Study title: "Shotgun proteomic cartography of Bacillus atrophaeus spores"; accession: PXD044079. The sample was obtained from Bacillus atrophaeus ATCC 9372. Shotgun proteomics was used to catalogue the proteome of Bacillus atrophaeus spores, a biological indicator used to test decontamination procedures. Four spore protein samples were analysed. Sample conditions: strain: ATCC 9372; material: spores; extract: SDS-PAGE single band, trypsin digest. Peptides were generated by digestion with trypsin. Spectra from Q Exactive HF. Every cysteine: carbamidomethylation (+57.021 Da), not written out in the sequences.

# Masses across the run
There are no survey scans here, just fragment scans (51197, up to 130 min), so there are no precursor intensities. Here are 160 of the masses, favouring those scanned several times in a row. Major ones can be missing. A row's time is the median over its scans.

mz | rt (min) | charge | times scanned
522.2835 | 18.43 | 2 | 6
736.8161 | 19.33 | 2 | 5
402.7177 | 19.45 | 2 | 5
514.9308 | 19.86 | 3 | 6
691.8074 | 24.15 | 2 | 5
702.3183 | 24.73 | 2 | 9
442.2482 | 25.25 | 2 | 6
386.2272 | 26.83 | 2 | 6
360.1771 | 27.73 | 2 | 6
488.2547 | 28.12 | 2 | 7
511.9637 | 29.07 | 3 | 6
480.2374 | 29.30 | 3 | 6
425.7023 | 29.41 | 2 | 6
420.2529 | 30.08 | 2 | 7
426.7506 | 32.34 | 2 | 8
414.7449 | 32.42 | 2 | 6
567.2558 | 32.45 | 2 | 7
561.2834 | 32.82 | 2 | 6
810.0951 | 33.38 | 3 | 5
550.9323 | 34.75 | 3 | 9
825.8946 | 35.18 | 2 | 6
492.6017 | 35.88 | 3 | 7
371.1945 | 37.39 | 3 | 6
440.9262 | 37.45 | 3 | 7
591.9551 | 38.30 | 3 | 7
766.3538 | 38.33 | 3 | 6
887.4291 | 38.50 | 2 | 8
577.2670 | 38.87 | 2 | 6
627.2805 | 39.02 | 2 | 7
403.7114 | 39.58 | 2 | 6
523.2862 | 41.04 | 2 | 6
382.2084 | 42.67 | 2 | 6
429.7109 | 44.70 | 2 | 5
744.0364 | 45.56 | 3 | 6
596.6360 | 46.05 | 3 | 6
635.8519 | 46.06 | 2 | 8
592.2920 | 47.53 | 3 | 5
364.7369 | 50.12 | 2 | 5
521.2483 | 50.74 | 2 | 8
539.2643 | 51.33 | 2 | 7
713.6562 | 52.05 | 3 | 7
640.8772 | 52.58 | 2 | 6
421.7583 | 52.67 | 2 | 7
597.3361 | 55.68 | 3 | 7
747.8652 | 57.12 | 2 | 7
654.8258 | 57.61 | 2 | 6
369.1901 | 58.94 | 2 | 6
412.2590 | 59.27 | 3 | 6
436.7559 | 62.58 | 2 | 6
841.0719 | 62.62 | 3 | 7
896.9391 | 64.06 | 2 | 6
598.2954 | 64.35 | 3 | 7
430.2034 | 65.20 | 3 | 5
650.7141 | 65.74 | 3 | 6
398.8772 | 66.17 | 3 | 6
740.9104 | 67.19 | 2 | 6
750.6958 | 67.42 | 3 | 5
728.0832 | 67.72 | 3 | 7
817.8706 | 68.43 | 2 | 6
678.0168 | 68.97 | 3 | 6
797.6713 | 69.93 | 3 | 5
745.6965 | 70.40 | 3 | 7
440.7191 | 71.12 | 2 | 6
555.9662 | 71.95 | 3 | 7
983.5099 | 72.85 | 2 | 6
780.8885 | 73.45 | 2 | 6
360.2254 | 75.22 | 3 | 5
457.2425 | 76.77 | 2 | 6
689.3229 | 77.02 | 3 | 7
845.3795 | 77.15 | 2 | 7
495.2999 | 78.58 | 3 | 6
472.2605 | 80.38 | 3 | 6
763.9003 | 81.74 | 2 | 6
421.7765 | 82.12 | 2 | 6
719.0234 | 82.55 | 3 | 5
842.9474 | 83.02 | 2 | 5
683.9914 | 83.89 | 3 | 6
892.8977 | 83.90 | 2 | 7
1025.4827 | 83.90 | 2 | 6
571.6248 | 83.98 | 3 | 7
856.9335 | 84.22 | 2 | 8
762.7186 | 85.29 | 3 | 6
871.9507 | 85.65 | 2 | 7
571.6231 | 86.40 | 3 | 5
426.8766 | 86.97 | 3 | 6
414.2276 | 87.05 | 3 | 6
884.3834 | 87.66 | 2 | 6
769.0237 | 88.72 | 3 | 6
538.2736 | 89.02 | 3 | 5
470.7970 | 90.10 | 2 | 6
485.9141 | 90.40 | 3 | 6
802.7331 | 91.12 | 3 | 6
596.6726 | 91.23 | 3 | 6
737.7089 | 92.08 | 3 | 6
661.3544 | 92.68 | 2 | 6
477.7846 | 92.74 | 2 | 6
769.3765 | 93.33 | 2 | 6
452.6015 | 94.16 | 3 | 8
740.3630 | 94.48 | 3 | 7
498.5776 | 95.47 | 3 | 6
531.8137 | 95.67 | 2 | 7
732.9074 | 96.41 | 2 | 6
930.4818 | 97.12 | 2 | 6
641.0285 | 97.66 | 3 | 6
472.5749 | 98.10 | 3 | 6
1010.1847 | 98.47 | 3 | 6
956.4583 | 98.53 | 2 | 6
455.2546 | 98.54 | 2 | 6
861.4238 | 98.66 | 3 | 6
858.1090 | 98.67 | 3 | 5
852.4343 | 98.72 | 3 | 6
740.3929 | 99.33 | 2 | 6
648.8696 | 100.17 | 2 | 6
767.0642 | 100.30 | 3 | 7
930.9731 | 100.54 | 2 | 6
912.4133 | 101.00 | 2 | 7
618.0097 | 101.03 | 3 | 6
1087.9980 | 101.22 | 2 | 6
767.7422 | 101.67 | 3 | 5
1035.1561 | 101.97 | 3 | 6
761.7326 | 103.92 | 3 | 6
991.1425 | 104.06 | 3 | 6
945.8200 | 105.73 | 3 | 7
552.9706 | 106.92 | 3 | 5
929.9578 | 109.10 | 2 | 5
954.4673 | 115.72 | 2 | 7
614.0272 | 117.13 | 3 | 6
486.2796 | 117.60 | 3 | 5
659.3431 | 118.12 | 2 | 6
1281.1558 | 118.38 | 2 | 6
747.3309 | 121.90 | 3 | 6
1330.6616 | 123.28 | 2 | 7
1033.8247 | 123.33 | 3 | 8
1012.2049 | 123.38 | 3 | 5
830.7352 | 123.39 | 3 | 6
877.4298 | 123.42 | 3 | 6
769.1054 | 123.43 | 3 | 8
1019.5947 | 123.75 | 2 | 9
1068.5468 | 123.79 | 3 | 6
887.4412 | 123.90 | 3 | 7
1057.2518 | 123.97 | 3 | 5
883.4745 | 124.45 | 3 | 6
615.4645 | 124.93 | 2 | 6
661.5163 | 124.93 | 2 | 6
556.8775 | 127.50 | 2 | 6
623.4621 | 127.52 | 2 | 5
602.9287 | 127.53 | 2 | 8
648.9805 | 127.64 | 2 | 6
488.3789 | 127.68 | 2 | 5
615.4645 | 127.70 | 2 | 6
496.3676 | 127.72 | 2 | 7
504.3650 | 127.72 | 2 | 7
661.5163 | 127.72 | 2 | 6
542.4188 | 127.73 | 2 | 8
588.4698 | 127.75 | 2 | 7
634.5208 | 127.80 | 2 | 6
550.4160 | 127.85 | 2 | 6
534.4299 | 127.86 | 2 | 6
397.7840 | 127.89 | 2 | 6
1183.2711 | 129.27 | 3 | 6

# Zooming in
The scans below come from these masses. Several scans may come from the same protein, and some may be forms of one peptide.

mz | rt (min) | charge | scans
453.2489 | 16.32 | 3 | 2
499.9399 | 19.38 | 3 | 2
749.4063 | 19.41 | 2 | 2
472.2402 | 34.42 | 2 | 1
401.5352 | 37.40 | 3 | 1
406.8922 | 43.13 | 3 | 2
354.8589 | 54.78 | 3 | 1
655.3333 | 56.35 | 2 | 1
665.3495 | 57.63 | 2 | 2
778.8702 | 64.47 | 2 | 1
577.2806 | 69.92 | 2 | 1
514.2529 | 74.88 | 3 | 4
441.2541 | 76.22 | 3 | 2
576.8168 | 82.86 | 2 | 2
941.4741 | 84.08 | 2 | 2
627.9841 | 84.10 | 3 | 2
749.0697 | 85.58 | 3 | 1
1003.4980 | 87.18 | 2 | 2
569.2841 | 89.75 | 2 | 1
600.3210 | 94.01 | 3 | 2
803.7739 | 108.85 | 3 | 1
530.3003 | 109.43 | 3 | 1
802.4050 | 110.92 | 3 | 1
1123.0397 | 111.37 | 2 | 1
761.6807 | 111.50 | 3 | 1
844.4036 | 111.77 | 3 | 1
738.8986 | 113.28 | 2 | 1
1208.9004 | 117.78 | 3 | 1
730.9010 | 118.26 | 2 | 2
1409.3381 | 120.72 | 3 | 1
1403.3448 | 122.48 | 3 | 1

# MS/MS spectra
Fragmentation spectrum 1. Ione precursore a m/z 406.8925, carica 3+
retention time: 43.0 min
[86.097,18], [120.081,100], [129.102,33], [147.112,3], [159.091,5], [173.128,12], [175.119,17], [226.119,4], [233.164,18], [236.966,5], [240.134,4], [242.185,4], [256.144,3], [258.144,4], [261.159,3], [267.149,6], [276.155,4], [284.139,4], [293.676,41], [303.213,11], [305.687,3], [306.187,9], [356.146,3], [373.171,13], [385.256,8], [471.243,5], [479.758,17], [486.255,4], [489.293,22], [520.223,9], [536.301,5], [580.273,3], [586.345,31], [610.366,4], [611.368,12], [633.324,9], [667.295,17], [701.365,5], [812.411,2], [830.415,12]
Matched peaks: 175.119 (y1) | 303.213 (y2) | 489.293 (y3) | 586.345 (y4) | 293.676 (y4^2) | 701.365 (y5) | 830.415 (y6) | 479.758 (y7^2) | 536.301 (y8^2) | 261.159 (b2) | 633.324 (b5) | 812.411 (y6-H2O) | 471.243 (y7-NH3^2) | 233.164 (a2) | 240.134 (KE-H2O internal) | 242.185 (LK internal) | 256.144 (PW-CO internal) | 258.144 (KE internal) | 284.139 (PW internal) | 373.171 (KED internal) | 486.255 (LKED internal) | 86.097 (imm(L/I)) | 120.081 (imm(F)) | 159.091 (imm(W))
Leading candidate: FLKEDPWKR
Confidence in the match: 0.99
Protein: Pyruvate carboxylase (BATR1942_05205, A0ABM5LVT0)

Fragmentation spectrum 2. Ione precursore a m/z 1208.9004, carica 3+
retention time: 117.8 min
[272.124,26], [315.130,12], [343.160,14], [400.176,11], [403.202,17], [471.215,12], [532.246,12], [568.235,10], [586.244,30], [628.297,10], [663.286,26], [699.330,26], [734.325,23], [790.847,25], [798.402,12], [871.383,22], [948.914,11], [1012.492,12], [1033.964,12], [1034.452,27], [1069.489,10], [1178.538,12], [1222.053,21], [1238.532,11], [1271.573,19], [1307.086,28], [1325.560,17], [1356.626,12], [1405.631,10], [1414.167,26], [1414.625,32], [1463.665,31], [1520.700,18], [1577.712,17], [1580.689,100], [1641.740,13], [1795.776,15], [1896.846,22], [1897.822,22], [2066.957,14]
Matched peaks: 403.202 (y4) | 532.246 (y5) | 663.286 (y6) | 734.325 (y7) | 871.383 (y8) | 1034.452 (y9) | 1238.532 (y11) | 1325.560 (y12) | 1580.689 (y15) | 790.847 (y15^2) | 1795.776 (y17) | 1896.846 (y18) | 948.914 (y18^2) | 2066.957 (y20) | 1033.964 (y20^2) | 1069.489 (y21^2) | 1178.538 (y23^2) | 1222.053 (y24^2) | 1271.573 (y25^2) | 1307.086 (y26^2) | 1356.626 (y27^2) | 1463.665 (y29^2) | 1577.712 (y31^2) | 1641.740 (y33^2) | 272.124 (b3) | 343.160 (b4) | 400.176 (b5) | 471.215 (b6) | 586.244 (b7) | 699.330 (b8) | 798.402 (b9) | 1012.492 (b11) | 1405.631 (y28-NH3^2) | 568.235 (b7-H2O) | 315.130 (AGAD internal)
Leading candidate: AAEAGADIVDVAVSSMAGLTSQPSASGFYHAMEGNGR
Confidence in the match: 0.99
Protein: Pyruvate carboxylase (BATR1942_05205, A0ABM5LVT0)

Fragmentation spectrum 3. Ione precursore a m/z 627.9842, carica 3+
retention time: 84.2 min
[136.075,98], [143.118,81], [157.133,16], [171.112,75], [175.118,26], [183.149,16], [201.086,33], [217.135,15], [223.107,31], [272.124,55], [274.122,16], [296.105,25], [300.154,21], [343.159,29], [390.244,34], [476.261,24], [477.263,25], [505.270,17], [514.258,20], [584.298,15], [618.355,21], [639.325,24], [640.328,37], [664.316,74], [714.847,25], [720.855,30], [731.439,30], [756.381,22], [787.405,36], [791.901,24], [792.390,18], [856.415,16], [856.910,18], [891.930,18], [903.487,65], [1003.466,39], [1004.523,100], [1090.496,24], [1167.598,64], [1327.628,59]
Matched peaks: 175.118 (y1) | 390.244 (y3) | 505.270 (y4) | 618.355 (y5) | 731.439 (y6) | 903.487 (y8) | 1167.598 (y10) | 584.298 (y10^2) | 1327.628 (y11) | 664.316 (y11^2) | 720.855 (y12^2) | 756.381 (y13^2) | 791.901 (y14^2) | 856.415 (y15^2) | 891.930 (y16^2) | 171.112 (b2) | 300.154 (b3) | 143.118 (a2) | 201.086 (AE internal) | 272.124 (AEA internal) | 274.122 (IC internal) | 343.159 (AEAA internal) | 136.075 (imm(Y)) | 856.910 (y15^2 isotope)
Leading candidate: VAEAAICYTGDILDKSR
Confidence in the match: 0.99
Protein: Pyruvate carboxylase (BATR1942_05205, A0ABM5LVT0)

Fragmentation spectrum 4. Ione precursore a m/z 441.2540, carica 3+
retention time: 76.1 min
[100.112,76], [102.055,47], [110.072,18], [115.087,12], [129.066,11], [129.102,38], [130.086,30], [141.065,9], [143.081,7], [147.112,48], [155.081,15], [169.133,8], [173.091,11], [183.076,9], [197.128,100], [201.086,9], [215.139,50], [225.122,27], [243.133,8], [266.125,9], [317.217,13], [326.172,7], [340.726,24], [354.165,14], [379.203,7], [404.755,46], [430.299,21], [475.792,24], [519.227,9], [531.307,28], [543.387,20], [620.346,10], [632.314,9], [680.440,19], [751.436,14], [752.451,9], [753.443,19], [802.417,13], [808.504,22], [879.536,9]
Matched peaks: 147.112 (y1) | 317.217 (y3) | 430.299 (y4) | 543.387 (y5) | 680.440 (y6) | 340.726 (y6^2) | 808.504 (y8) | 404.755 (y8^2) | 879.536 (y9) | 475.792 (y10^2) | 243.133 (b2) | 129.102 (y1-H2O) | 130.086 (y1-NH3) | 531.307 (y11-H2O^2) | 225.122 (b2-H2O) | 354.165 (b3-H2O) | 102.055 (a1) | 215.139 (a2) | 115.087 (AA-CO internal) | 129.066 (AG internal) | 143.081 (AA internal) | 173.091 (EA-CO internal) | 183.076 (EA-H2O internal) | 201.086 (EA internal) | 266.125 (GAH internal) | 110.072 (imm(H))
Leading candidate: ELEAAGAHILGIK
Confidence in the match: 0.99
Protein: Pyruvate carboxylase (BATR1942_05205, A0ABM5LVT0)

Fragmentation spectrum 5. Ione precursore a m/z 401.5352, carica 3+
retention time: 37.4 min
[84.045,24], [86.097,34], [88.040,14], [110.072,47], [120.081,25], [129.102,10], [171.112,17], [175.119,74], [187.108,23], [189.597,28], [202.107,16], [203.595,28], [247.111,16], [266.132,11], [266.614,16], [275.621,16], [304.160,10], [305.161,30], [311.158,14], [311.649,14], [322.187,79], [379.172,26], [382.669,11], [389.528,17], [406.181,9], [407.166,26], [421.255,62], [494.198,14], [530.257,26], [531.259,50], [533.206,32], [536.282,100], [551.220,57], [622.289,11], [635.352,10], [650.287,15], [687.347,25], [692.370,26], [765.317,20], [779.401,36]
Matched peaks: 175.119 (y1) | 322.187 (y2) | 421.255 (y3) | 536.282 (y4) | 635.352 (y5) | 692.370 (y6) | 779.401 (y7) | 305.161 (y2-NH3) | 406.181 (b4-H2O) | 407.166 (b4-NH3) | 203.595 (b4-H2O^2) | 494.198 (b5-NH3) | 247.111 (b5-H2O^2) | 551.220 (b6-NH3) | 275.621 (b6-H2O^2) | 650.287 (b7-NH3) | 765.317 (b8-NH3) | 382.669 (b8-H2O^2) | 84.045 (imm(Q-NH3)) | 88.040 (imm(D)) | 110.072 (imm(H)) | 120.081 (imm(F))
Leading candidate: QSAHSGVDVFR
Confidence in the match: 0.99
Protein: Pyruvate carboxylase (BATR1942_05205, A0ABM5LVT0)

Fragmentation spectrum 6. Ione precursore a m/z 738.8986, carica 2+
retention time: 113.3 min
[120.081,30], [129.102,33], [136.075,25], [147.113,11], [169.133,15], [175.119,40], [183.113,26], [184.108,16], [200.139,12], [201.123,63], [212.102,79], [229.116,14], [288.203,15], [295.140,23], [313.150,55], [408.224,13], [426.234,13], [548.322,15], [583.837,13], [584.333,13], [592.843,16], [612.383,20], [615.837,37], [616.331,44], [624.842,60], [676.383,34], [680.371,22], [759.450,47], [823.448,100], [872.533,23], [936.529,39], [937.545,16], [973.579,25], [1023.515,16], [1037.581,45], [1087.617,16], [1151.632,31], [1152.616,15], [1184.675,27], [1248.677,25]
Matched peaks: 175.119 (y1) | 288.203 (y2) | 548.322 (y4) | 676.383 (y5) | 823.448 (y6) | 936.529 (y7) | 1037.581 (y8) | 1151.632 (y9) | 1248.677 (y10) | 624.842 (y10^2) | 229.116 (b2) | 612.383 (y5-CH4SO) | 759.450 (y6-CH4SO) | 872.533 (y7-CH4SO) | 973.579 (y8-CH4SO) | 1184.675 (y10-CH4SO) | 592.843 (y10-CH4SO^2) | 615.837 (y10-H2O^2) | 616.331 (y10-NH3^2) | 201.123 (a2) | 184.108 (PN-CO internal) | 212.102 (PN internal) | 295.140 (PNT-H2O internal) | 313.150 (PNT internal) | 426.234 (PNTL internal) | 120.081 (imm(F))
Leading candidate: EVPNTLFQM[Oxidation]LLR
Confidence in the match: 0.99
Protein: Pyruvate carboxylase (BATR1942_05205, A0ABM5LVT0)

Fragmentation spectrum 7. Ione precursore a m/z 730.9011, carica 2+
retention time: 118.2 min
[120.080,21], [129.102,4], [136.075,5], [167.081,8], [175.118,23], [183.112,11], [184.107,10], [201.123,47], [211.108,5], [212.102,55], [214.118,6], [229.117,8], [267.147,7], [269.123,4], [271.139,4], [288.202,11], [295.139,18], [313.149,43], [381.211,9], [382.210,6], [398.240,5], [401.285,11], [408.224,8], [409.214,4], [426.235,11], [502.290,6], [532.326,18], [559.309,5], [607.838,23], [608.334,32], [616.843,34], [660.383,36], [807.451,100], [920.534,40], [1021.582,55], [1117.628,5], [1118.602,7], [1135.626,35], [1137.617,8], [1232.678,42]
Relative to scan 6, this peptide measures about 15.99 Da lighter. The peaks in common include that scan's b2, y1 and y2. Shifted by that mass: scan 6's y4 to 532.326, y5 to 660.383, y6 to 807.451, y7 to 920.534, y8 to 1021.582.
Matched peaks: 175.118 (y1) | 288.202 (y2) | 401.285 (y3) | 532.326 (y4) | 660.383 (y5) | 807.451 (y6) | 920.534 (y7) | 1021.582 (y8) | 1135.626 (y9) | 1232.678 (y10) | 616.843 (y10^2) | 229.117 (b2) | 502.290 (y8-H2O^2) | 1118.602 (y9-NH3) | 559.309 (y9-H2O^2) | 607.838 (y10-H2O^2) | 608.334 (y10-NH3^2) | 211.108 (b2-H2O) | 201.123 (a2) | 184.107 (PN-CO internal) | 212.102 (PN internal) | 295.139 (PNT-H2O internal) | 313.149 (PNT internal) | 426.235 (PNTL internal) | 120.080 (imm(F))
Leading candidate: EVPNTLFQMLLR
Confidence in the match: 0.99
Protein: Pyruvate carboxylase (BATR1942_05205, A0ABM5LVT0)

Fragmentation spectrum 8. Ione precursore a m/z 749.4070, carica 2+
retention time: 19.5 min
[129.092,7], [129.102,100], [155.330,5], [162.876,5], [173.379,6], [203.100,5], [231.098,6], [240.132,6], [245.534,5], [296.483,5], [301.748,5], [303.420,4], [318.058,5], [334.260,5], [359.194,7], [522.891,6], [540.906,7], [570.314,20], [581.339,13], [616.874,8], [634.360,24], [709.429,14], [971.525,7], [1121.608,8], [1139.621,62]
Matched peaks: 581.339 (y5) | 709.429 (y6) | 971.525 (y8) | 1139.621 (y10) | 570.314 (y10^2) | 634.360 (y11^2) | 231.098 (b2) | 359.194 (b3) | 129.102 (y1-H2O) | 1121.608 (y10-H2O) | 203.100 (a2)
Leading candidate: TEKPAFDKPHTVK
Confidence in the match: 0.90
Protein: Pyruvate carboxylase (BATR1942_05205, A0ABM5LVT0)

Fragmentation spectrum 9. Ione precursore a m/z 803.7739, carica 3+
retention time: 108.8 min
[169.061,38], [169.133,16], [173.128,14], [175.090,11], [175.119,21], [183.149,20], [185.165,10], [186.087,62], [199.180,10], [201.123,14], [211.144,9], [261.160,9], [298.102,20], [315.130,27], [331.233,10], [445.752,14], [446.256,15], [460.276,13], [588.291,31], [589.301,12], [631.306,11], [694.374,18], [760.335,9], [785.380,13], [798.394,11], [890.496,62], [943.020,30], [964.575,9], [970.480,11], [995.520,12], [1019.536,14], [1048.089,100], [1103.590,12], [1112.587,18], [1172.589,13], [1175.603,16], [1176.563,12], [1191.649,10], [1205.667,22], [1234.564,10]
Matched peaks: 331.233 (y3) | 460.276 (y4) | 694.374 (y6) | 890.496 (y8) | 445.752 (y8^2) | 1019.536 (y9) | 943.020 (y17^2) | 1048.089 (y19^2) | 186.087 (b2) | 315.130 (b3) | 169.061 (b2-NH3) | 298.102 (b3-NH3) | 173.128 (TV-CO internal) | 183.149 (PI-CO internal) | 201.123 (TV internal) | 211.144 (PI internal) | 631.306 (PVSFEA internal) | 446.256 (y8^2 isotope)
Leading candidate: GQEPITVRPGELLEPVSFEAIK
Confidence in the match: 0.90
Protein: Pyruvate carboxylase (BATR1942_05205, A0ABM5LVT0)

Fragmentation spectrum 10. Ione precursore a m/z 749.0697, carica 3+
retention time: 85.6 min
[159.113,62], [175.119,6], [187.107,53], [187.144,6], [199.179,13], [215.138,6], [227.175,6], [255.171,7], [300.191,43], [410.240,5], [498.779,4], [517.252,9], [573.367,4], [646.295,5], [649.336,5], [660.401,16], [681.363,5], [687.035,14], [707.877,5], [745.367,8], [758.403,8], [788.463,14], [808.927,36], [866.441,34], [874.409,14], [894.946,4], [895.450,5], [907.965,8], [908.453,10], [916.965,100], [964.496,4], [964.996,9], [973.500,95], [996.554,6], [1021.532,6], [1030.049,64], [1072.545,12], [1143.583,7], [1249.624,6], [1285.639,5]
Matched peaks: 175.119 (y1) | 573.367 (y5) | 660.401 (y6) | 788.463 (y7) | 996.554 (y9) | 498.779 (y9^2) | 707.877 (y12^2) | 758.403 (y13^2) | 808.927 (y14^2) | 866.441 (y15^2) | 916.965 (y16^2) | 973.500 (y17^2) | 649.336 (y17^3) | 1030.049 (y18^2) | 687.035 (y18^3) | 187.107 (b2) | 300.191 (b3) | 907.965 (y16-H2O^2) | 908.453 (y16-NH3^2) | 964.496 (y17-H2O^2) | 964.996 (y17-NH3^2) | 1021.532 (y18-NH3^2) | 159.113 (a2) | 187.144 (LT-CO internal) | 199.179 (LL-CO internal) | 215.138 (LT internal) | 227.175 (LL internal)
Leading candidate: SVLLTDTTFRDAHQSLLATR
Confidence in the match: 0.99
Protein: Pyruvate carboxylase (BATR1942_05205, A0ABM5LVT0)

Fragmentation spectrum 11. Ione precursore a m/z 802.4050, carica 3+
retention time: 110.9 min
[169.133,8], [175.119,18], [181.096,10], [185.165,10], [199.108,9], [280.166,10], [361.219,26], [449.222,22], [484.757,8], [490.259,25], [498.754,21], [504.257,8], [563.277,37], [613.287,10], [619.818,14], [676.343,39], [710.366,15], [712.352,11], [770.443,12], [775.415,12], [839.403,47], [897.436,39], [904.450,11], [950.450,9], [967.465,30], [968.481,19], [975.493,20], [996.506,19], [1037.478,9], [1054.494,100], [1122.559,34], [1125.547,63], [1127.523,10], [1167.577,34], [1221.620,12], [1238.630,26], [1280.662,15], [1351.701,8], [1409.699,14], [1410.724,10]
Matched peaks: 175.119 (y1) | 361.219 (y3) | 490.259 (y4) | 676.343 (y5) | 839.403 (y6) | 967.465 (y7) | 1054.494 (y8) | 1167.577 (y9) | 1280.662 (y10) | 1409.699 (y11) | 613.287 (b5) | 712.352 (b6) | 897.436 (b8) | 449.222 (b8^2) | 996.506 (b9) | 498.754 (b9^2) | 1125.547 (b10) | 563.277 (b10^2) | 1238.630 (b11) | 619.818 (b11^2)
Leading candidate: RPNMNVQGVELLSQYWESVR
Confidence in the match: 0.99
Protein: Pyruvate carboxylase (BATR1942_05205, A0ABM5LVT0)

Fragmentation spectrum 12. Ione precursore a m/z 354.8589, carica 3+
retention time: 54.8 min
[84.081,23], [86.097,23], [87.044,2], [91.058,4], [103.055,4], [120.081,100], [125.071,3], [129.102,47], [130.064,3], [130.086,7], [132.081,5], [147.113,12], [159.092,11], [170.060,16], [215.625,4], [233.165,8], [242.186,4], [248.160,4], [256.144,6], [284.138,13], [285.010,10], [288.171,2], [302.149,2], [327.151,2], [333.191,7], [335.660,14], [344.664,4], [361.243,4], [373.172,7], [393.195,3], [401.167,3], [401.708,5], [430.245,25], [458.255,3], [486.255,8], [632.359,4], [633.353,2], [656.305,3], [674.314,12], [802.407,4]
Against scan 1, the neutral mass is about 156.10 Da lighter. Shifted by that mass, divided by the ion's charge: that scan's y2 to 147.113 (y1 here), y3 to 333.191 (y2 here), y4 to 430.245 (y3 here), y4^2 to 215.625 (y3^2 here), y6 to 674.314 (y5 here).
Matched peaks: 147.113 (y1) | 333.191 (y2) | 430.245 (y3) | 215.625 (y3^2) | 674.314 (y5) | 802.407 (y6) | 401.708 (y6^2) | 458.255 (y7^2) | 129.102 (y1-H2O) | 130.086 (y1-NH3) | 656.305 (y5-H2O) | 393.195 (y6-NH3^2) | 233.165 (a2) | 242.186 (LK internal) | 256.144 (PW-CO internal) | 284.138 (PW internal) | 373.172 (KED internal) | 486.255 (LKED internal) | 84.081 (imm(K-NH3)) | 86.097 (imm(L/I)) | 120.081 (imm(F)) | 159.092 (imm(W))
Leading candidate: FLKEDPWK
Confidence in the match: 0.99
Protein: Pyruvate carboxylase (BATR1942_05205, A0ABM5LVT0)

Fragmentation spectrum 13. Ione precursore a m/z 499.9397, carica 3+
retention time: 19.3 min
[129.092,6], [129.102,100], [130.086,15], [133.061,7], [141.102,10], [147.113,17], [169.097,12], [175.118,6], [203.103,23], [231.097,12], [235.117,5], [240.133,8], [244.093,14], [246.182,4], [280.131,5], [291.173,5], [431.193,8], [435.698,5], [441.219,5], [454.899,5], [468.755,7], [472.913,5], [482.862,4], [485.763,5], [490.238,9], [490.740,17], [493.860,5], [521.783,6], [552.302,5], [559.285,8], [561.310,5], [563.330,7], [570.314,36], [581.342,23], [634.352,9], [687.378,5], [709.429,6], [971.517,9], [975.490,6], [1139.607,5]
The same neutral mass as scan 8, at another charge and at about the same time. The peaks in common include that scan's b2, y5, y6, y8, y10, y10^2 and y11^2.
Matched peaks: 147.113 (y1) | 246.182 (y2) | 581.342 (y5) | 291.173 (y5^2) | 709.429 (y6) | 971.517 (y8) | 521.783 (y9^2) | 1139.607 (y10) | 570.314 (y10^2) | 634.352 (y11^2) | 231.097 (b2) | 129.102 (y1-H2O) | 130.086 (y1-NH3) | 563.330 (y5-H2O) | 561.310 (y10-H2O^2) | 203.103 (a2) | 141.102 (PA-CO internal) | 169.097 (PA internal) | 235.117 (PH internal) | 431.193 (PAFD internal) | 559.285 (PAFDK internal)
Leading candidate: TEKPAFDKPHTVK
Confidence in the match: 0.99
Protein: Pyruvate carboxylase (BATR1942_05205, A0ABM5LVT0)

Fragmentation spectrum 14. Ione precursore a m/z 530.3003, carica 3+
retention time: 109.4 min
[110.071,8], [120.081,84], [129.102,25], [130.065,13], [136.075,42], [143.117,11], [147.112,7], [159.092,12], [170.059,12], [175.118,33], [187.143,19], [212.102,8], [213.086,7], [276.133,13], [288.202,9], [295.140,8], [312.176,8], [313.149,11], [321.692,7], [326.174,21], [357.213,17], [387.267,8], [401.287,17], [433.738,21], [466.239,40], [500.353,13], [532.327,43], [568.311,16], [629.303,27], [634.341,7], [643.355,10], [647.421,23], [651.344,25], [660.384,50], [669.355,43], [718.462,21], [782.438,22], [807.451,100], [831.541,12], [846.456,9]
Compared with scan 7, the neutral mass is about 128.09 Da heavier. Shared peaks include scan 7's y1, y2, y3, y4, y5 and y6. Moved by the same mass: that scan's b2 to 357.213 (b3 here).
Matched peaks: 175.118 (y1) | 288.202 (y2) | 401.287 (y3) | 532.327 (y4) | 660.384 (y5) | 807.451 (y6) | 357.213 (b3) | 568.311 (b5) | 669.355 (b6) | 782.438 (b7) | 651.344 (b11^2) | 643.355 (y5-NH3) | 326.174 (b6-H2O^2) | 212.102 (PN internal) | 276.133 (FQ internal) | 295.140 (PNT-H2O internal) | 313.149 (PNT internal) | 120.081 (imm(F))
Leading candidate: KEVPNTLFQMLLR
Confidence in the match: 0.99
Protein: Pyruvate carboxylase (BATR1942_05205, A0ABM5LVT0)

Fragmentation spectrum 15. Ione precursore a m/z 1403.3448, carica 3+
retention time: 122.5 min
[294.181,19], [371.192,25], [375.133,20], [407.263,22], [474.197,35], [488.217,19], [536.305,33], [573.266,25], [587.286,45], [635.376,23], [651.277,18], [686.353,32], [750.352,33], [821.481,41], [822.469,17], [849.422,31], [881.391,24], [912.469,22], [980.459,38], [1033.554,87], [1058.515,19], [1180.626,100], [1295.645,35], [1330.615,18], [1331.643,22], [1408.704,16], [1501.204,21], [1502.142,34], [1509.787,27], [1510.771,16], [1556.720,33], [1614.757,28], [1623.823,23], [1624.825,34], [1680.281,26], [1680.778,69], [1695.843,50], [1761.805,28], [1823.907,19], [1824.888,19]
Matched peaks: 294.181 (y2) | 407.263 (y3) | 536.305 (y4) | 635.376 (y5) | 821.481 (y7) | 1033.554 (y9) | 1180.626 (y10) | 1295.645 (y11) | 1509.787 (y13) | 1695.843 (y15) | 1823.907 (y16) | 912.469 (y16^2) | 1058.515 (y18^2) | 1330.615 (y23^2) | 1501.204 (y26^2) | 1614.757 (y28^2) | 1680.281 (y29^2) | 1761.805 (y30^2) | 371.192 (b4) | 573.266 (b6) | 686.353 (b7) | 849.422 (b8) | 980.459 (b9) | 1556.720 (y27-NH3^2) | 375.133 (GDMA internal) | 1680.778 (y29^2 isotope)
Leading candidate: VVGDMALYMVQNNLSENDVYEKGETLDFPDSVVELFK
Confidence in the match: 0.99
Protein: Pyruvate carboxylase (BATR1942_05205, A0ABM5LVT0)

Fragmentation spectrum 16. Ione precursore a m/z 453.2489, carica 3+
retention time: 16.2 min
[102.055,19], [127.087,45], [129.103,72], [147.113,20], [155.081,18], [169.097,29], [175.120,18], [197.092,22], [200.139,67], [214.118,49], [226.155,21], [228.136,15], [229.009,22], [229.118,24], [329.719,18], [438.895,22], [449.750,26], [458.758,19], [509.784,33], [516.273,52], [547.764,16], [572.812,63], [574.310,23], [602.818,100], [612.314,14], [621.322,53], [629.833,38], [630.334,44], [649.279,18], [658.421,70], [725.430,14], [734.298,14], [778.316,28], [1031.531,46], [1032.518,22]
Matched peaks: 147.113 (y1) | 658.421 (y6) | 329.719 (y6^2) | 458.758 (y8^2) | 1031.531 (y9) | 516.273 (y9^2) | 572.812 (y10^2) | 629.833 (y11^2) | 214.118 (b2) | 129.103 (y1-H2O) | 449.750 (y8-H2O^2) | 621.322 (y11-NH3^2) | 197.092 (b2-NH3) | 200.139 (NI-CO internal) | 226.155 (PK internal) | 228.136 (NI internal) | 229.118 (ID internal) | 102.055 (imm(E)) | 630.334 (y11^2 isotope)
Leading candidate: VNIDEEPKKGTK
Confidence in the match: 0.99
Protein: Pyruvate carboxylase (BATR1942_05205, A0ABM5LVT0)

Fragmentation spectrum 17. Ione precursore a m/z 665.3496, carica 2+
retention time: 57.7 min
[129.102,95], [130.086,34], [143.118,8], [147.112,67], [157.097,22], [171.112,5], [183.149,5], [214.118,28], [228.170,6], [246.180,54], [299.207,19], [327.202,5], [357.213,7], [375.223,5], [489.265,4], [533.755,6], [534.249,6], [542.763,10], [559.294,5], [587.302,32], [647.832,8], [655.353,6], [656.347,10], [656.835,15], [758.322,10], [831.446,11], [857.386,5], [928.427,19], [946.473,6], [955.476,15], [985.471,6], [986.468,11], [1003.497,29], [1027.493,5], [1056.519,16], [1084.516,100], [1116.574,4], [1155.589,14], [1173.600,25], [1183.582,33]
Matched peaks: 147.112 (y1) | 246.180 (y2) | 375.223 (y3) | 489.265 (y4) | 831.446 (y6) | 946.473 (y7) | 1003.497 (y8) | 1116.574 (y9) | 1173.600 (y10) | 587.302 (y10^2) | 157.097 (b2) | 214.118 (b3) | 327.202 (b4) | 655.353 (b7) | 955.476 (b9) | 1084.516 (b10) | 542.763 (b10^2) | 1183.582 (b11) | 130.086 (y1-NH3) | 228.170 (y2-H2O) | 357.213 (y3-H2O) | 986.468 (y8-NH3) | 1155.589 (y10-H2O) | 533.755 (b10-H2O^2) | 534.249 (b10-NH3^2) | 129.102 (a2) | 299.207 (a4) | 1056.519 (a10) | 656.347 (prec-H2O^2) | 656.835 (prec-NH3^2) | 143.118 (GL-CO internal) | 171.112 (GL internal)
Leading candidate: GVGLGDRWNEVK
Confidence in the match: 0.99
Protein: Pyruvate carboxylase (BATR1942_05205, A0ABM5LVT0)

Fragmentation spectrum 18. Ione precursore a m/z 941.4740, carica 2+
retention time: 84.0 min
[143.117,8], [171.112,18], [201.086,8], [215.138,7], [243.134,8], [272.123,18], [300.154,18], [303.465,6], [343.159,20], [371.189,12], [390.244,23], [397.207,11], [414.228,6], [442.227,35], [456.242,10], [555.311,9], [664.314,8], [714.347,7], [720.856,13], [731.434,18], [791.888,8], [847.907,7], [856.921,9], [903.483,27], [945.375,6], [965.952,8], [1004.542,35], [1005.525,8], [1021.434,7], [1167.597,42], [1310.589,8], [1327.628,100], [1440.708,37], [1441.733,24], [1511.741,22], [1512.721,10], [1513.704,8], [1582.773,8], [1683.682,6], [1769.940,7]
The same neutral mass as scan 3, in a different charge state and at about the same time. Shared peaks include that scan's y3, y6, y8, y10, y11, y11^2, y12^2 and y14^2.
Matched peaks: 390.244 (y3) | 731.434 (y6) | 903.483 (y8) | 1004.542 (y9) | 1167.597 (y10) | 1327.628 (y11) | 664.314 (y11^2) | 1440.708 (y12) | 720.856 (y12^2) | 1511.741 (y13) | 1582.773 (y14) | 791.888 (y14^2) | 171.112 (b2) | 300.154 (b3) | 371.189 (b4) | 442.227 (b5) | 555.311 (b6) | 1310.589 (y11-NH3) | 847.907 (y15-NH3^2) | 143.117 (a2) | 201.086 (AE internal) | 272.123 (AEA internal) | 343.159 (AEAA internal)
Leading candidate: VAEAAICYTGDILDKSR
Confidence in the match: 0.99
Protein: Pyruvate carboxylase (BATR1942_05205, A0ABM5LVT0)

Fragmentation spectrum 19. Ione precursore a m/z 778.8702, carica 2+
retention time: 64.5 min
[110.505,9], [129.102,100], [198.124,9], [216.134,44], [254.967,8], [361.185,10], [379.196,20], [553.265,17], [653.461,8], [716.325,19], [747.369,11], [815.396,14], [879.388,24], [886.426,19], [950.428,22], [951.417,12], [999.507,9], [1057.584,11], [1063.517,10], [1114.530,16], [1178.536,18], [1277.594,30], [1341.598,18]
Matched peaks: 553.265 (y5) | 716.325 (y6) | 879.388 (y7) | 950.428 (y8) | 1063.517 (y9) | 1178.536 (y10) | 1341.598 (y11) | 216.134 (b2) | 379.196 (b3) | 129.102 (y1-H2O) | 815.396 (y7-CH4SO) | 886.426 (y8-CH4SO) | 999.507 (y9-CH4SO) | 1114.530 (y10-CH4SO) | 1277.594 (y11-CH4SO) | 198.124 (b2-H2O) | 361.185 (b3-H2O)
Leading candidate: SKYDLAYYTSM[Oxidation]AK
Confidence in the match: 0.99
Protein: Pyruvate carboxylase (BATR1942_05205, A0ABM5LVT0)

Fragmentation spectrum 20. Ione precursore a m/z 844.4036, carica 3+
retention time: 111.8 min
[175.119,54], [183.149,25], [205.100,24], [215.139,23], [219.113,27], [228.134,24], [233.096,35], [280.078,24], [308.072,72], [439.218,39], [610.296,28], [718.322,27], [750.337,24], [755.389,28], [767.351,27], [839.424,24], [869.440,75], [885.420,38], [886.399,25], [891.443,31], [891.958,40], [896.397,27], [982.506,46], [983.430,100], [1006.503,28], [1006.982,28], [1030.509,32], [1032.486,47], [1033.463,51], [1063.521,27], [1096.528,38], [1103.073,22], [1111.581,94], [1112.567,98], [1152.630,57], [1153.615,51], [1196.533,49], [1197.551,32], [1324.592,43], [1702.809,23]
Matched peaks: 439.218 (y3) | 767.351 (y6) | 896.397 (y7) | 983.430 (y8) | 1096.528 (y9) | 1324.592 (y11) | 750.337 (y6-NH3) | 718.322 (y12-NH3^2) | 1006.982 (y17-NH3^2)
Leading candidate: VVGDMALYMVQNNLSENDVYEK
Confidence in the match: 0.90
Protein: Pyruvate carboxylase (BATR1942_05205, A0ABM5LVT0)

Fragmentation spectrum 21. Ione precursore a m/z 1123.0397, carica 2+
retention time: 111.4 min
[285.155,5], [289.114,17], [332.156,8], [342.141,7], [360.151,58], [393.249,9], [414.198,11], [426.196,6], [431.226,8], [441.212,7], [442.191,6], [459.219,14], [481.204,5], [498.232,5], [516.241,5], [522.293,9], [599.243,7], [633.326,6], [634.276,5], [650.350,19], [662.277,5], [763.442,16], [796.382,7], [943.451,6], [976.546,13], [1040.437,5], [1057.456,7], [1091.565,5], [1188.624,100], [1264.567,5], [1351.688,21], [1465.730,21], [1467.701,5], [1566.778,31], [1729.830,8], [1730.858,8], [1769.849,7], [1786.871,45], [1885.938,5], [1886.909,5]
Matched peaks: 393.249 (y3) | 522.293 (y4) | 650.350 (y5) | 976.546 (y8) | 1091.565 (y9) | 1188.624 (y10) | 1351.688 (y11) | 1465.730 (y12) | 1566.778 (y13) | 1729.830 (y14) | 1786.871 (y15) | 1885.938 (y16) | 289.114 (b3) | 360.151 (b4) | 459.219 (b5) | 516.241 (b6) | 1057.456 (b10) | 633.326 (y5-NH3) | 1769.849 (y15-NH3) | 342.141 (b4-H2O) | 441.212 (b5-H2O) | 442.191 (b5-NH3) | 498.232 (b6-H2O) | 662.277 (b7-NH3) | 1040.437 (b10-NH3) | 332.156 (a4) | 431.226 (a5) | 285.155 (NAV internal) | 426.196 (PDNV internal)
Leading candidate: SSNAVGYTNYPDNVIQEFVK
Confidence in the match: 0.99
Protein: Pyruvate carboxylase (BATR1942_05205, A0ABM5LVT0)

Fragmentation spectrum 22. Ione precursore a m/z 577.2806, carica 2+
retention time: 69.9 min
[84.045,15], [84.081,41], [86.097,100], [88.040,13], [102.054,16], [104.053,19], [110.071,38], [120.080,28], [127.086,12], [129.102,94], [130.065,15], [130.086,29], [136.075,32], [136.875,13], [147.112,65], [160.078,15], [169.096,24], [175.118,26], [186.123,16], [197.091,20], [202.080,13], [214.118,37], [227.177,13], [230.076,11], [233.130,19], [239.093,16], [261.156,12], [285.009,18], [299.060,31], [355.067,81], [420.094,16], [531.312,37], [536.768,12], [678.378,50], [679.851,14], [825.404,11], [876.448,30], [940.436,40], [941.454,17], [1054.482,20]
Matched peaks: 147.112 (y1) | 531.312 (y5) | 678.378 (y6) | 940.436 (y8) | 1054.482 (y9) | 214.118 (b2) | 129.102 (y1-H2O) | 130.086 (y1-NH3) | 197.091 (b2-NH3) | 186.123 (a2) | 202.080 (ND-CO internal) | 230.076 (ND internal) | 84.081 (imm(K-NH3)) | 86.097 (imm(L/I)) | 88.040 (imm(D)) | 104.053 (imm(M)) | 120.080 (imm(F))
Leading candidate: VNDM[Oxidation]FGDIVK
Confidence in the match: 0.99
Protein: Pyruvate carboxylase (BATR1942_05205, A0ABM5LVT0)

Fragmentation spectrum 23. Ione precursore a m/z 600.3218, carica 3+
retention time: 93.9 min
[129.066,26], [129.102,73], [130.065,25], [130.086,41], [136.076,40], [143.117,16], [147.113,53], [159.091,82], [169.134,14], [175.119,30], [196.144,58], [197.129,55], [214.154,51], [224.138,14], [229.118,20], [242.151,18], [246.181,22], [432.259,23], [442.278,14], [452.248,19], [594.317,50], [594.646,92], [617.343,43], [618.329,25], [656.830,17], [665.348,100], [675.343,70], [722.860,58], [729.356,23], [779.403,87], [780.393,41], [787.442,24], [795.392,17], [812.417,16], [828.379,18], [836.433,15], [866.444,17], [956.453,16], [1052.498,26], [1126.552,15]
Matched peaks: 147.113 (y1) | 246.181 (y2) | 432.259 (y3) | 617.343 (y5) | 787.442 (y7) | 665.348 (y12^2) | 722.860 (y13^2) | 779.403 (y14^2) | 242.151 (b2) | 812.417 (b7) | 129.102 (y1-H2O) | 130.086 (y1-NH3) | 656.830 (y12-NH3^2) | 224.138 (b2-H2O) | 452.248 (b4-H2O) | 795.392 (b7-NH3) | 866.444 (b8-NH3) | 1052.498 (b10-NH3) | 618.329 (b12-H2O^2) | 675.343 (b13-H2O^2) | 214.154 (a2) | 594.317 (prec-H2O^3) | 594.646 (prec-NH3^3) | 129.066 (GA internal) | 229.118 (LD internal) | 159.091 (imm(W))
Leading candidate: QILDERGAEGLANWVK
Confidence in the match: 0.99
Protein: Pyruvate carboxylase (BATR1942_05205, A0ABM5LVT0)

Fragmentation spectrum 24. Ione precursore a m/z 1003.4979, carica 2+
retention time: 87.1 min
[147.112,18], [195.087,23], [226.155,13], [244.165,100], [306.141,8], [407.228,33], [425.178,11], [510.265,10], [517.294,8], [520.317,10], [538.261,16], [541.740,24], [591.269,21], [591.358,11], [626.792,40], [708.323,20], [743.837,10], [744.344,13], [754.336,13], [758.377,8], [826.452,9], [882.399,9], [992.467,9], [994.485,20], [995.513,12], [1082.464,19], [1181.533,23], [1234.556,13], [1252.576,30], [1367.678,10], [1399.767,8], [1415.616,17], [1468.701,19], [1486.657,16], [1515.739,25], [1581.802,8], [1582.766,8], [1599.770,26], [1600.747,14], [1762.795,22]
Matched peaks: 147.112 (y1) | 244.165 (y2) | 407.228 (y3) | 520.317 (y4) | 591.358 (y5) | 1367.678 (y12) | 1581.802 (y14) | 195.087 (b2) | 425.178 (b4) | 538.261 (b5) | 754.336 (b7) | 882.399 (b8) | 1082.464 (b10) | 541.740 (b10^2) | 1181.533 (b11) | 591.269 (b11^2) | 1252.576 (b12) | 626.792 (b12^2) | 1415.616 (b13) | 708.323 (b13^2) | 1486.657 (b14) | 743.837 (b14^2) | 1599.770 (b15) | 1762.795 (b16) | 226.155 (y2-H2O) | 1234.556 (b12-H2O) | 1582.766 (b15-NH3) | 510.265 (a5) | 994.485 (prec-H2O^2) | 306.141 (AYA internal) | 744.344 (b14^2 isotope)
Leading candidate: HGTEITDQEAVAYALYPK
Confidence in the match: 0.99
Protein: Pyruvate carboxylase (BATR1942_05205, A0ABM5LVT0)

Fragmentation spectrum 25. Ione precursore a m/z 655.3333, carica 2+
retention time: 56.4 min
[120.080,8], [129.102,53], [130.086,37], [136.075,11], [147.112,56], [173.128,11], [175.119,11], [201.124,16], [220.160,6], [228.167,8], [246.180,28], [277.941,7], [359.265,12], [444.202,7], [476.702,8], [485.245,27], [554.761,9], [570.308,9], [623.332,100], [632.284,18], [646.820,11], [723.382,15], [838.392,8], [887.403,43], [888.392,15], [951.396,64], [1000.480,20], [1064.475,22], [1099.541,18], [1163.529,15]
Matched peaks: 147.112 (y1) | 246.180 (y2) | 359.265 (y3) | 485.245 (b4) | 632.284 (b5) | 951.396 (b8) | 1064.475 (b9) | 129.102 (y1-H2O) | 130.086 (y1-NH3) | 887.403 (b8-CH4SO) | 1000.480 (b9-CH4SO) | 623.332 (prec-CH4SO^2) | 646.820 (prec-NH3^2) | 120.080 (imm(F))
Leading candidate: RVNDM[Oxidation]FGDIVK
Confidence in the match: 0.99
Protein: Pyruvate carboxylase (BATR1942_05205, A0ABM5LVT0)

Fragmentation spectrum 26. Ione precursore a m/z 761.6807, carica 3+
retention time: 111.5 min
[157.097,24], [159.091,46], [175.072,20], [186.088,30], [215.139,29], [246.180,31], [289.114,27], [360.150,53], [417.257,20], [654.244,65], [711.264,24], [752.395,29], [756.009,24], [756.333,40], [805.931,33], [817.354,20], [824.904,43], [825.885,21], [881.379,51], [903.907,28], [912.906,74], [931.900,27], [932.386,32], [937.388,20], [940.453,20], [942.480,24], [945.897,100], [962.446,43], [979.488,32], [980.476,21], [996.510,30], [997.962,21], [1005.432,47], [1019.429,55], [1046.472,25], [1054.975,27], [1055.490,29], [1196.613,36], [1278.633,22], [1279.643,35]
Matched peaks: 246.180 (y2) | 912.906 (y15^2) | 962.446 (y16^2) | 997.962 (y17^2) | 1054.975 (y18^2) | 175.072 (b2) | 289.114 (b3) | 360.150 (b4) | 903.907 (y15-H2O^2) | 1046.472 (y18-NH3^2) | 756.009 (prec-NH3^3)
Leading candidate: SSNAVGYTNYPDNVIQEFVK + a calcium ion in place of two protons (+37.947 Da) (site open)
Confidence in the match: 0.25
Next best: another sequence or form 0.75
Protein: Pyruvate carboxylase (BATR1942_05205, A0ABM5LVT0), if the peptide is right

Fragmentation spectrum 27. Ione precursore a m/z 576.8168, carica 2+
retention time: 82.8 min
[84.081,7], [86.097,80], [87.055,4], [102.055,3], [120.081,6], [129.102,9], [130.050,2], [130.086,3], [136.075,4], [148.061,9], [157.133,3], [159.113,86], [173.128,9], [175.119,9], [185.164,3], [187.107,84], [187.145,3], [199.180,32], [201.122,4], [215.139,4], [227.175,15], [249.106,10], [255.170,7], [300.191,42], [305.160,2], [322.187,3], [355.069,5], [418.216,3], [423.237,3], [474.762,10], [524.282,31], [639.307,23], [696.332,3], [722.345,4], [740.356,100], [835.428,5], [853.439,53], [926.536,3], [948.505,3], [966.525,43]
Relative to scan 10, this peptide measures about 1092.57 Da lighter. The peaks in common include that scan's b2, b3 and y1.
Matched peaks: 175.119 (y1) | 322.187 (y2) | 423.237 (y3) | 524.282 (y4) | 639.307 (y5) | 740.356 (y6) | 853.439 (y7) | 966.525 (y8) | 187.107 (b2) | 300.191 (b3) | 305.160 (y2-NH3) | 722.345 (y6-H2O) | 835.428 (y7-H2O) | 418.216 (y7-H2O^2) | 948.505 (y8-H2O) | 474.762 (y8-H2O^2) | 159.113 (a2) | 187.145 (LT-CO internal) | 199.180 (LL-CO internal) | 215.139 (LT internal) | 227.175 (LL internal) | 86.097 (imm(L/I)) | 120.081 (imm(F))
Leading candidate: SVLLTDTTFR
Confidence in the match: 0.99
Protein: Pyruvate carboxylase (BATR1942_05205, A0ABM5LVT0)

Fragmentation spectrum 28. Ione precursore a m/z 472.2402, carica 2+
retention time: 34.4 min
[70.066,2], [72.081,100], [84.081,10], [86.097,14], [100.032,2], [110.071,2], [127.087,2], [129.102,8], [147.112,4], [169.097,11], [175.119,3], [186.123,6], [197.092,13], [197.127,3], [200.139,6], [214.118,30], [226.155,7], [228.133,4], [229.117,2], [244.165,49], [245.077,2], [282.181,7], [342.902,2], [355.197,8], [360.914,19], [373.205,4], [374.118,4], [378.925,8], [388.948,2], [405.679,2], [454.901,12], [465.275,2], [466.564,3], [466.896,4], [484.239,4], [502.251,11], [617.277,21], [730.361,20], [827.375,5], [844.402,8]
Compared with scan 16, this peptide measures about 414.26 Da lighter. Recurring here: that scan's b2 and y1. Moved by the same mass: scan 16's y6 to 244.165 (y2 here), y9 to 617.277 (y5 here).
Matched peaks: 147.112 (y1) | 244.165 (y2) | 373.205 (y3) | 502.251 (y4) | 617.277 (y5) | 730.361 (y6) | 844.402 (y7) | 214.118 (b2) | 129.102 (y1-H2O) | 226.155 (y2-H2O) | 355.197 (y3-H2O) | 484.239 (y4-H2O) | 827.375 (y7-NH3) | 197.092 (b2-NH3) | 186.123 (a2) | 200.139 (NI-CO internal) | 228.133 (NI internal) | 229.117 (ID internal) | 245.077 (DE internal) | 374.118 (DEE internal) | 70.066 (imm(P)) | 72.081 (imm(V)) | 84.081 (imm(K-NH3)) | 86.097 (imm(L/I))
Leading candidate: VNIDEEPK
Confidence in the match: 0.99
Protein: Pyruvate carboxylase (BATR1942_05205, A0ABM5LVT0)

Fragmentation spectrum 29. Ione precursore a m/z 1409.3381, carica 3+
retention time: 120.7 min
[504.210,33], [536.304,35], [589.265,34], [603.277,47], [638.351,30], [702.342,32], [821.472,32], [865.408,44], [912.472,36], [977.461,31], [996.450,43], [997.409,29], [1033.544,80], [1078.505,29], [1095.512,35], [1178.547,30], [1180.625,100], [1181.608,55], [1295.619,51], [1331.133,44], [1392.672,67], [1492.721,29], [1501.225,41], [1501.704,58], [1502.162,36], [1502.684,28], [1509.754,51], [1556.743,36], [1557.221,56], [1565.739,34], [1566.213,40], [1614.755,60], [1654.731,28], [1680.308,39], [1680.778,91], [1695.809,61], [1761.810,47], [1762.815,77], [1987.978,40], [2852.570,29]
Matched peaks: 536.304 (y4) | 821.472 (y7) | 1033.544 (y9) | 1180.625 (y10) | 1295.619 (y11) | 1509.754 (y13) | 1695.809 (y15) | 912.472 (y16^2) | 1331.133 (y23^2) | 1501.704 (y26^2) | 1565.739 (y27^2) | 1680.778 (y29^2) | 589.265 (b6) | 702.342 (b7) | 865.408 (b8) | 996.450 (b9) | 1095.512 (b10) | 1492.721 (y26-H2O^2) | 1556.743 (y27-H2O^2) | 1557.221 (y27-NH3^2) | 638.351 (b7-CH4SO) | 1762.815 (b16-H2O)
Leading candidate: VVGDM[Oxidation]ALYMVQNNLSEN[Deamidated]DVYEKGETLDFPDSVVELFK selected as M+1
Confidence in the match: 0.65
Next best: VVGDM[Oxidation]ALYMVQNNLSENDVYEKGETLDFPDSVVELFK selected as M+2 0.15; another sequence or form 0.20
A deamidated peptide is hard to tell from a heavier isotope of the unmodified one.
Protein: Pyruvate carboxylase (BATR1942_05205, A0ABM5LVT0)

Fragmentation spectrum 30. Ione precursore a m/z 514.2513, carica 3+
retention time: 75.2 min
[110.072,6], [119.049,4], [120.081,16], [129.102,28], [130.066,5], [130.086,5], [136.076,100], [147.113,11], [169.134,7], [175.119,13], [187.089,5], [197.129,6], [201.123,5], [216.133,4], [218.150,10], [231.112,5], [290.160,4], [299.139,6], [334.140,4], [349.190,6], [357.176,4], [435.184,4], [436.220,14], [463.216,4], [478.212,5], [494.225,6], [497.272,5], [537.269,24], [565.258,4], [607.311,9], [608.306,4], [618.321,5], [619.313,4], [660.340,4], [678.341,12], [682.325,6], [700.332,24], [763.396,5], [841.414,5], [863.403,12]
Compared with scan 19, this peptide measures about 15.99 Da lighter. Shared peaks include that scan's b2. Moved by the same mass: that scan's y5 to 537.269, y6 to 700.332, y7 to 863.403.
Matched peaks: 147.113 (y1) | 218.150 (y2) | 349.190 (y3) | 436.220 (y4) | 537.269 (y5) | 700.332 (y6) | 863.403 (y7) | 216.133 (b2) | 494.225 (b4) | 607.311 (b5) | 678.341 (b6) | 841.414 (b7) | 129.102 (y1-H2O) | 130.086 (y1-NH3) | 201.123 (y2-NH3) | 682.325 (y6-H2O) | 660.340 (b6-H2O) | 463.216 (YDLA internal) | 136.076 (imm(Y))
Leading candidate: SKYDLAYYTSMAK
Confidence in the match: 0.99
Protein: Pyruvate carboxylase (BATR1942_05205, A0ABM5LVT0)

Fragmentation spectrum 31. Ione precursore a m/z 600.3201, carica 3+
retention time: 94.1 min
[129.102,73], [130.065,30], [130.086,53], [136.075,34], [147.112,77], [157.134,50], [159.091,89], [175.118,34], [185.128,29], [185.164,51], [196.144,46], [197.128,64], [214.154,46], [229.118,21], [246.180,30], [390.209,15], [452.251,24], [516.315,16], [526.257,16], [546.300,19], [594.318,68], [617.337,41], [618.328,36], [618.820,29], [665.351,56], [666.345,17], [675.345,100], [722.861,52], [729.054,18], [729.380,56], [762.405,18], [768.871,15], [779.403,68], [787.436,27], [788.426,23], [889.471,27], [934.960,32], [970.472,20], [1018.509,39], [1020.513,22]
Same precursor as scan 23 and at about the same time. The peaks in common include that scan's y1, y2, y5, y7, y12^2, y13^2 and y14^2.
Matched peaks: 147.112 (y1) | 246.180 (y2) | 546.300 (y4) | 617.337 (y5) | 787.436 (y7) | 665.351 (y12^2) | 722.861 (y13^2) | 779.403 (y14^2) | 129.102 (y1-H2O) | 130.086 (y1-NH3) | 452.251 (b4-H2O) | 526.257 (b10-H2O^2) | 618.328 (b12-H2O^2) | 618.820 (b12-NH3^2) | 675.345 (b13-H2O^2) | 768.871 (b14-NH3^2) | 214.154 (a2) | 594.318 (prec-H2O^3) | 157.134 (LA-CO internal) | 185.128 (LA internal) | 229.118 (LD internal) | 159.091 (imm(W))
Leading candidate: QILDERGAEGLANWVK
Confidence in the match: 0.99
Protein: Pyruvate carboxylase (BATR1942_05205, A0ABM5LVT0)

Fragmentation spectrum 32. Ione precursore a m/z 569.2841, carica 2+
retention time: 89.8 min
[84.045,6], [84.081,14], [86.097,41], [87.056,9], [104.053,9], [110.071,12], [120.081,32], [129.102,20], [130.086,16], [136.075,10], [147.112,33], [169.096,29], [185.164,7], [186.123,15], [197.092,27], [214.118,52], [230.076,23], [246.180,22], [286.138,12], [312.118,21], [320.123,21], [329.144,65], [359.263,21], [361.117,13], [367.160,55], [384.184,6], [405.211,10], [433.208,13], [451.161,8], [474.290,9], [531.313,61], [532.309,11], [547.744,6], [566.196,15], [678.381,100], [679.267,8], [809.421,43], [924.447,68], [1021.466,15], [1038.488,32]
Compared with scan 22, the neutral mass is about 15.99 Da lighter. The peaks in common include that scan's b2, y1, y5 and y6. Moved by the same mass: that scan's y8 to 924.447, y9 to 1038.488.
Matched peaks: 147.112 (y1) | 246.180 (y2) | 359.263 (y3) | 474.290 (y4) | 531.313 (y5) | 678.381 (y6) | 809.421 (y7) | 405.211 (y7^2) | 924.447 (y8) | 1038.488 (y9) | 214.118 (b2) | 329.144 (b3) | 129.102 (y1-H2O) | 130.086 (y1-NH3) | 1021.466 (y9-NH3) | 197.092 (b2-NH3) | 312.118 (b3-NH3) | 186.123 (a2) | 230.076 (ND internal) | 286.138 (GDI internal) | 320.123 (FGD internal) | 361.117 (NDM internal) | 433.208 (FGDI internal) | 451.161 (DMFG internal) | 84.081 (imm(K-NH3)) | 86.097 (imm(L/I)) | 87.056 (imm(N)) | 104.053 (imm(M)) | 120.081 (imm(F))
Leading candidate: VNDMFGDIVK
Confidence in the match: 0.99
Protein: Pyruvate carboxylase (BATR1942_05205, A0ABM5LVT0)

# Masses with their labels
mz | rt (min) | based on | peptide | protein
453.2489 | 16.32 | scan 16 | VNIDEEPKKGTK | Pyruvate carboxylase (A0ABM5LVT0)
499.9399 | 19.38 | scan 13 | TEKPAFDKPHTVK | Pyruvate carboxylase (A0ABM5LVT0)
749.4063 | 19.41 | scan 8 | TEKPAFDKPHTVK | Pyruvate carboxylase (A0ABM5LVT0)
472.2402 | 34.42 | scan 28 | VNIDEEPK | Pyruvate carboxylase (A0ABM5LVT0)
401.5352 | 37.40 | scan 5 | QSAHSGVDVFR | Pyruvate carboxylase (A0ABM5LVT0)
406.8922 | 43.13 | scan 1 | FLKEDPWKR | Pyruvate carboxylase (A0ABM5LVT0)
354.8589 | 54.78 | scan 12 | FLKEDPWK | Pyruvate carboxylase (A0ABM5LVT0)
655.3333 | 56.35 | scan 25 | RVNDM[Oxidation]FGDIVK | Pyruvate carboxylase (A0ABM5LVT0)
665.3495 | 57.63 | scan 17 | GVGLGDRWNEVK | Pyruvate carboxylase (A0ABM5LVT0)
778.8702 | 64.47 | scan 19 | SKYDLAYYTSM[Oxidation]AK | Pyruvate carboxylase (A0ABM5LVT0)
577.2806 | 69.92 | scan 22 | VNDM[Oxidation]FGDIVK | Pyruvate carboxylase (A0ABM5LVT0)
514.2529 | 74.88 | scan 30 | SKYDLAYYTSMAK | Pyruvate carboxylase (A0ABM5LVT0)
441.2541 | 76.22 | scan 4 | ELEAAGAHILGIK | Pyruvate carboxylase (A0ABM5LVT0)
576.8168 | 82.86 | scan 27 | SVLLTDTTFR | Pyruvate carboxylase (A0ABM5LVT0)
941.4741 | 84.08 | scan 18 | VAEAAICYTGDILDKSR | Pyruvate carboxylase (A0ABM5LVT0)
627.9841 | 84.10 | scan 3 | VAEAAICYTGDILDKSR | Pyruvate carboxylase (A0ABM5LVT0)
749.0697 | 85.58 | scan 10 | SVLLTDTTFRDAHQSLLATR | Pyruvate carboxylase (A0ABM5LVT0)
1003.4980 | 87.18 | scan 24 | HGTEITDQEAVAYALYPK | Pyruvate carboxylase (A0ABM5LVT0)
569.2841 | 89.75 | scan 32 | VNDMFGDIVK | Pyruvate carboxylase (A0ABM5LVT0)
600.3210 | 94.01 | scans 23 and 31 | QILDERGAEGLANWVK | Pyruvate carboxylase (A0ABM5LVT0)
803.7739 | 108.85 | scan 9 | GQEPITVRPGELLEPVSFEAIK | Pyruvate carboxylase (A0ABM5LVT0)
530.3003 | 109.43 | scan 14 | KEVPNTLFQMLLR | Pyruvate carboxylase (A0ABM5LVT0)
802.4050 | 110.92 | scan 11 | RPNMNVQGVELLSQYWESVR | Pyruvate carboxylase (A0ABM5LVT0)
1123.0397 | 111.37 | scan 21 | SSNAVGYTNYPDNVIQEFVK | Pyruvate carboxylase (A0ABM5LVT0)
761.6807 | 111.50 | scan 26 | SSNAVGYTNYPDNVIQEFVK, carrying a calcium ion in place of two protons (+37.947 Da) at an undetermined site (only a guess) | Pyruvate carboxylase (A0ABM5LVT0), if the peptide is right
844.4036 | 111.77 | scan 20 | VVGDMALYMVQNNLSENDVYEK | Pyruvate carboxylase (A0ABM5LVT0)
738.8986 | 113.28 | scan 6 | EVPNTLFQM[Oxidation]LLR | Pyruvate carboxylase (A0ABM5LVT0)
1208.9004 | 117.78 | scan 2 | AAEAGADIVDVAVSSMAGLTSQPSASGFYHAMEGNGR | Pyruvate carboxylase (A0ABM5LVT0)
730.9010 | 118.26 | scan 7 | EVPNTLFQMLLR | Pyruvate carboxylase (A0ABM5LVT0)
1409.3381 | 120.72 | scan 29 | VVGDM[Oxidation]ALYMVQNNLSEN[Deamidated]DVYEKGETLDFPDSVVELFK selected as M+1 (uncertain) | Pyruvate carboxylase (A0ABM5LVT0)
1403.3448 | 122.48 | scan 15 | VVGDMALYMVQNNLSENDVYEKGETLDFPDSVVELFK | Pyruvate carboxylase (A0ABM5LVT0)

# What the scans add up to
- Scans 1, 2, 3, 4, 5, 6, 7, 8, 9, 10, 11, 12, 13, 14, 15, 16, 17, 18, 19, 20, 21, 22, 23, 24, 25, 27, 28, 29, 30, 31 and 32: 24 peptides of Pyruvate carboxylase (BATR1942_05205, A0ABM5LVT0). These scans cover residues 490-530, 534-553, 590-598, 604-647, 671-713, 757-813, 849-860, 865-875, 882-918, 939-960 and 967-984 of its 1149 residues. Scan 26 may belong here too.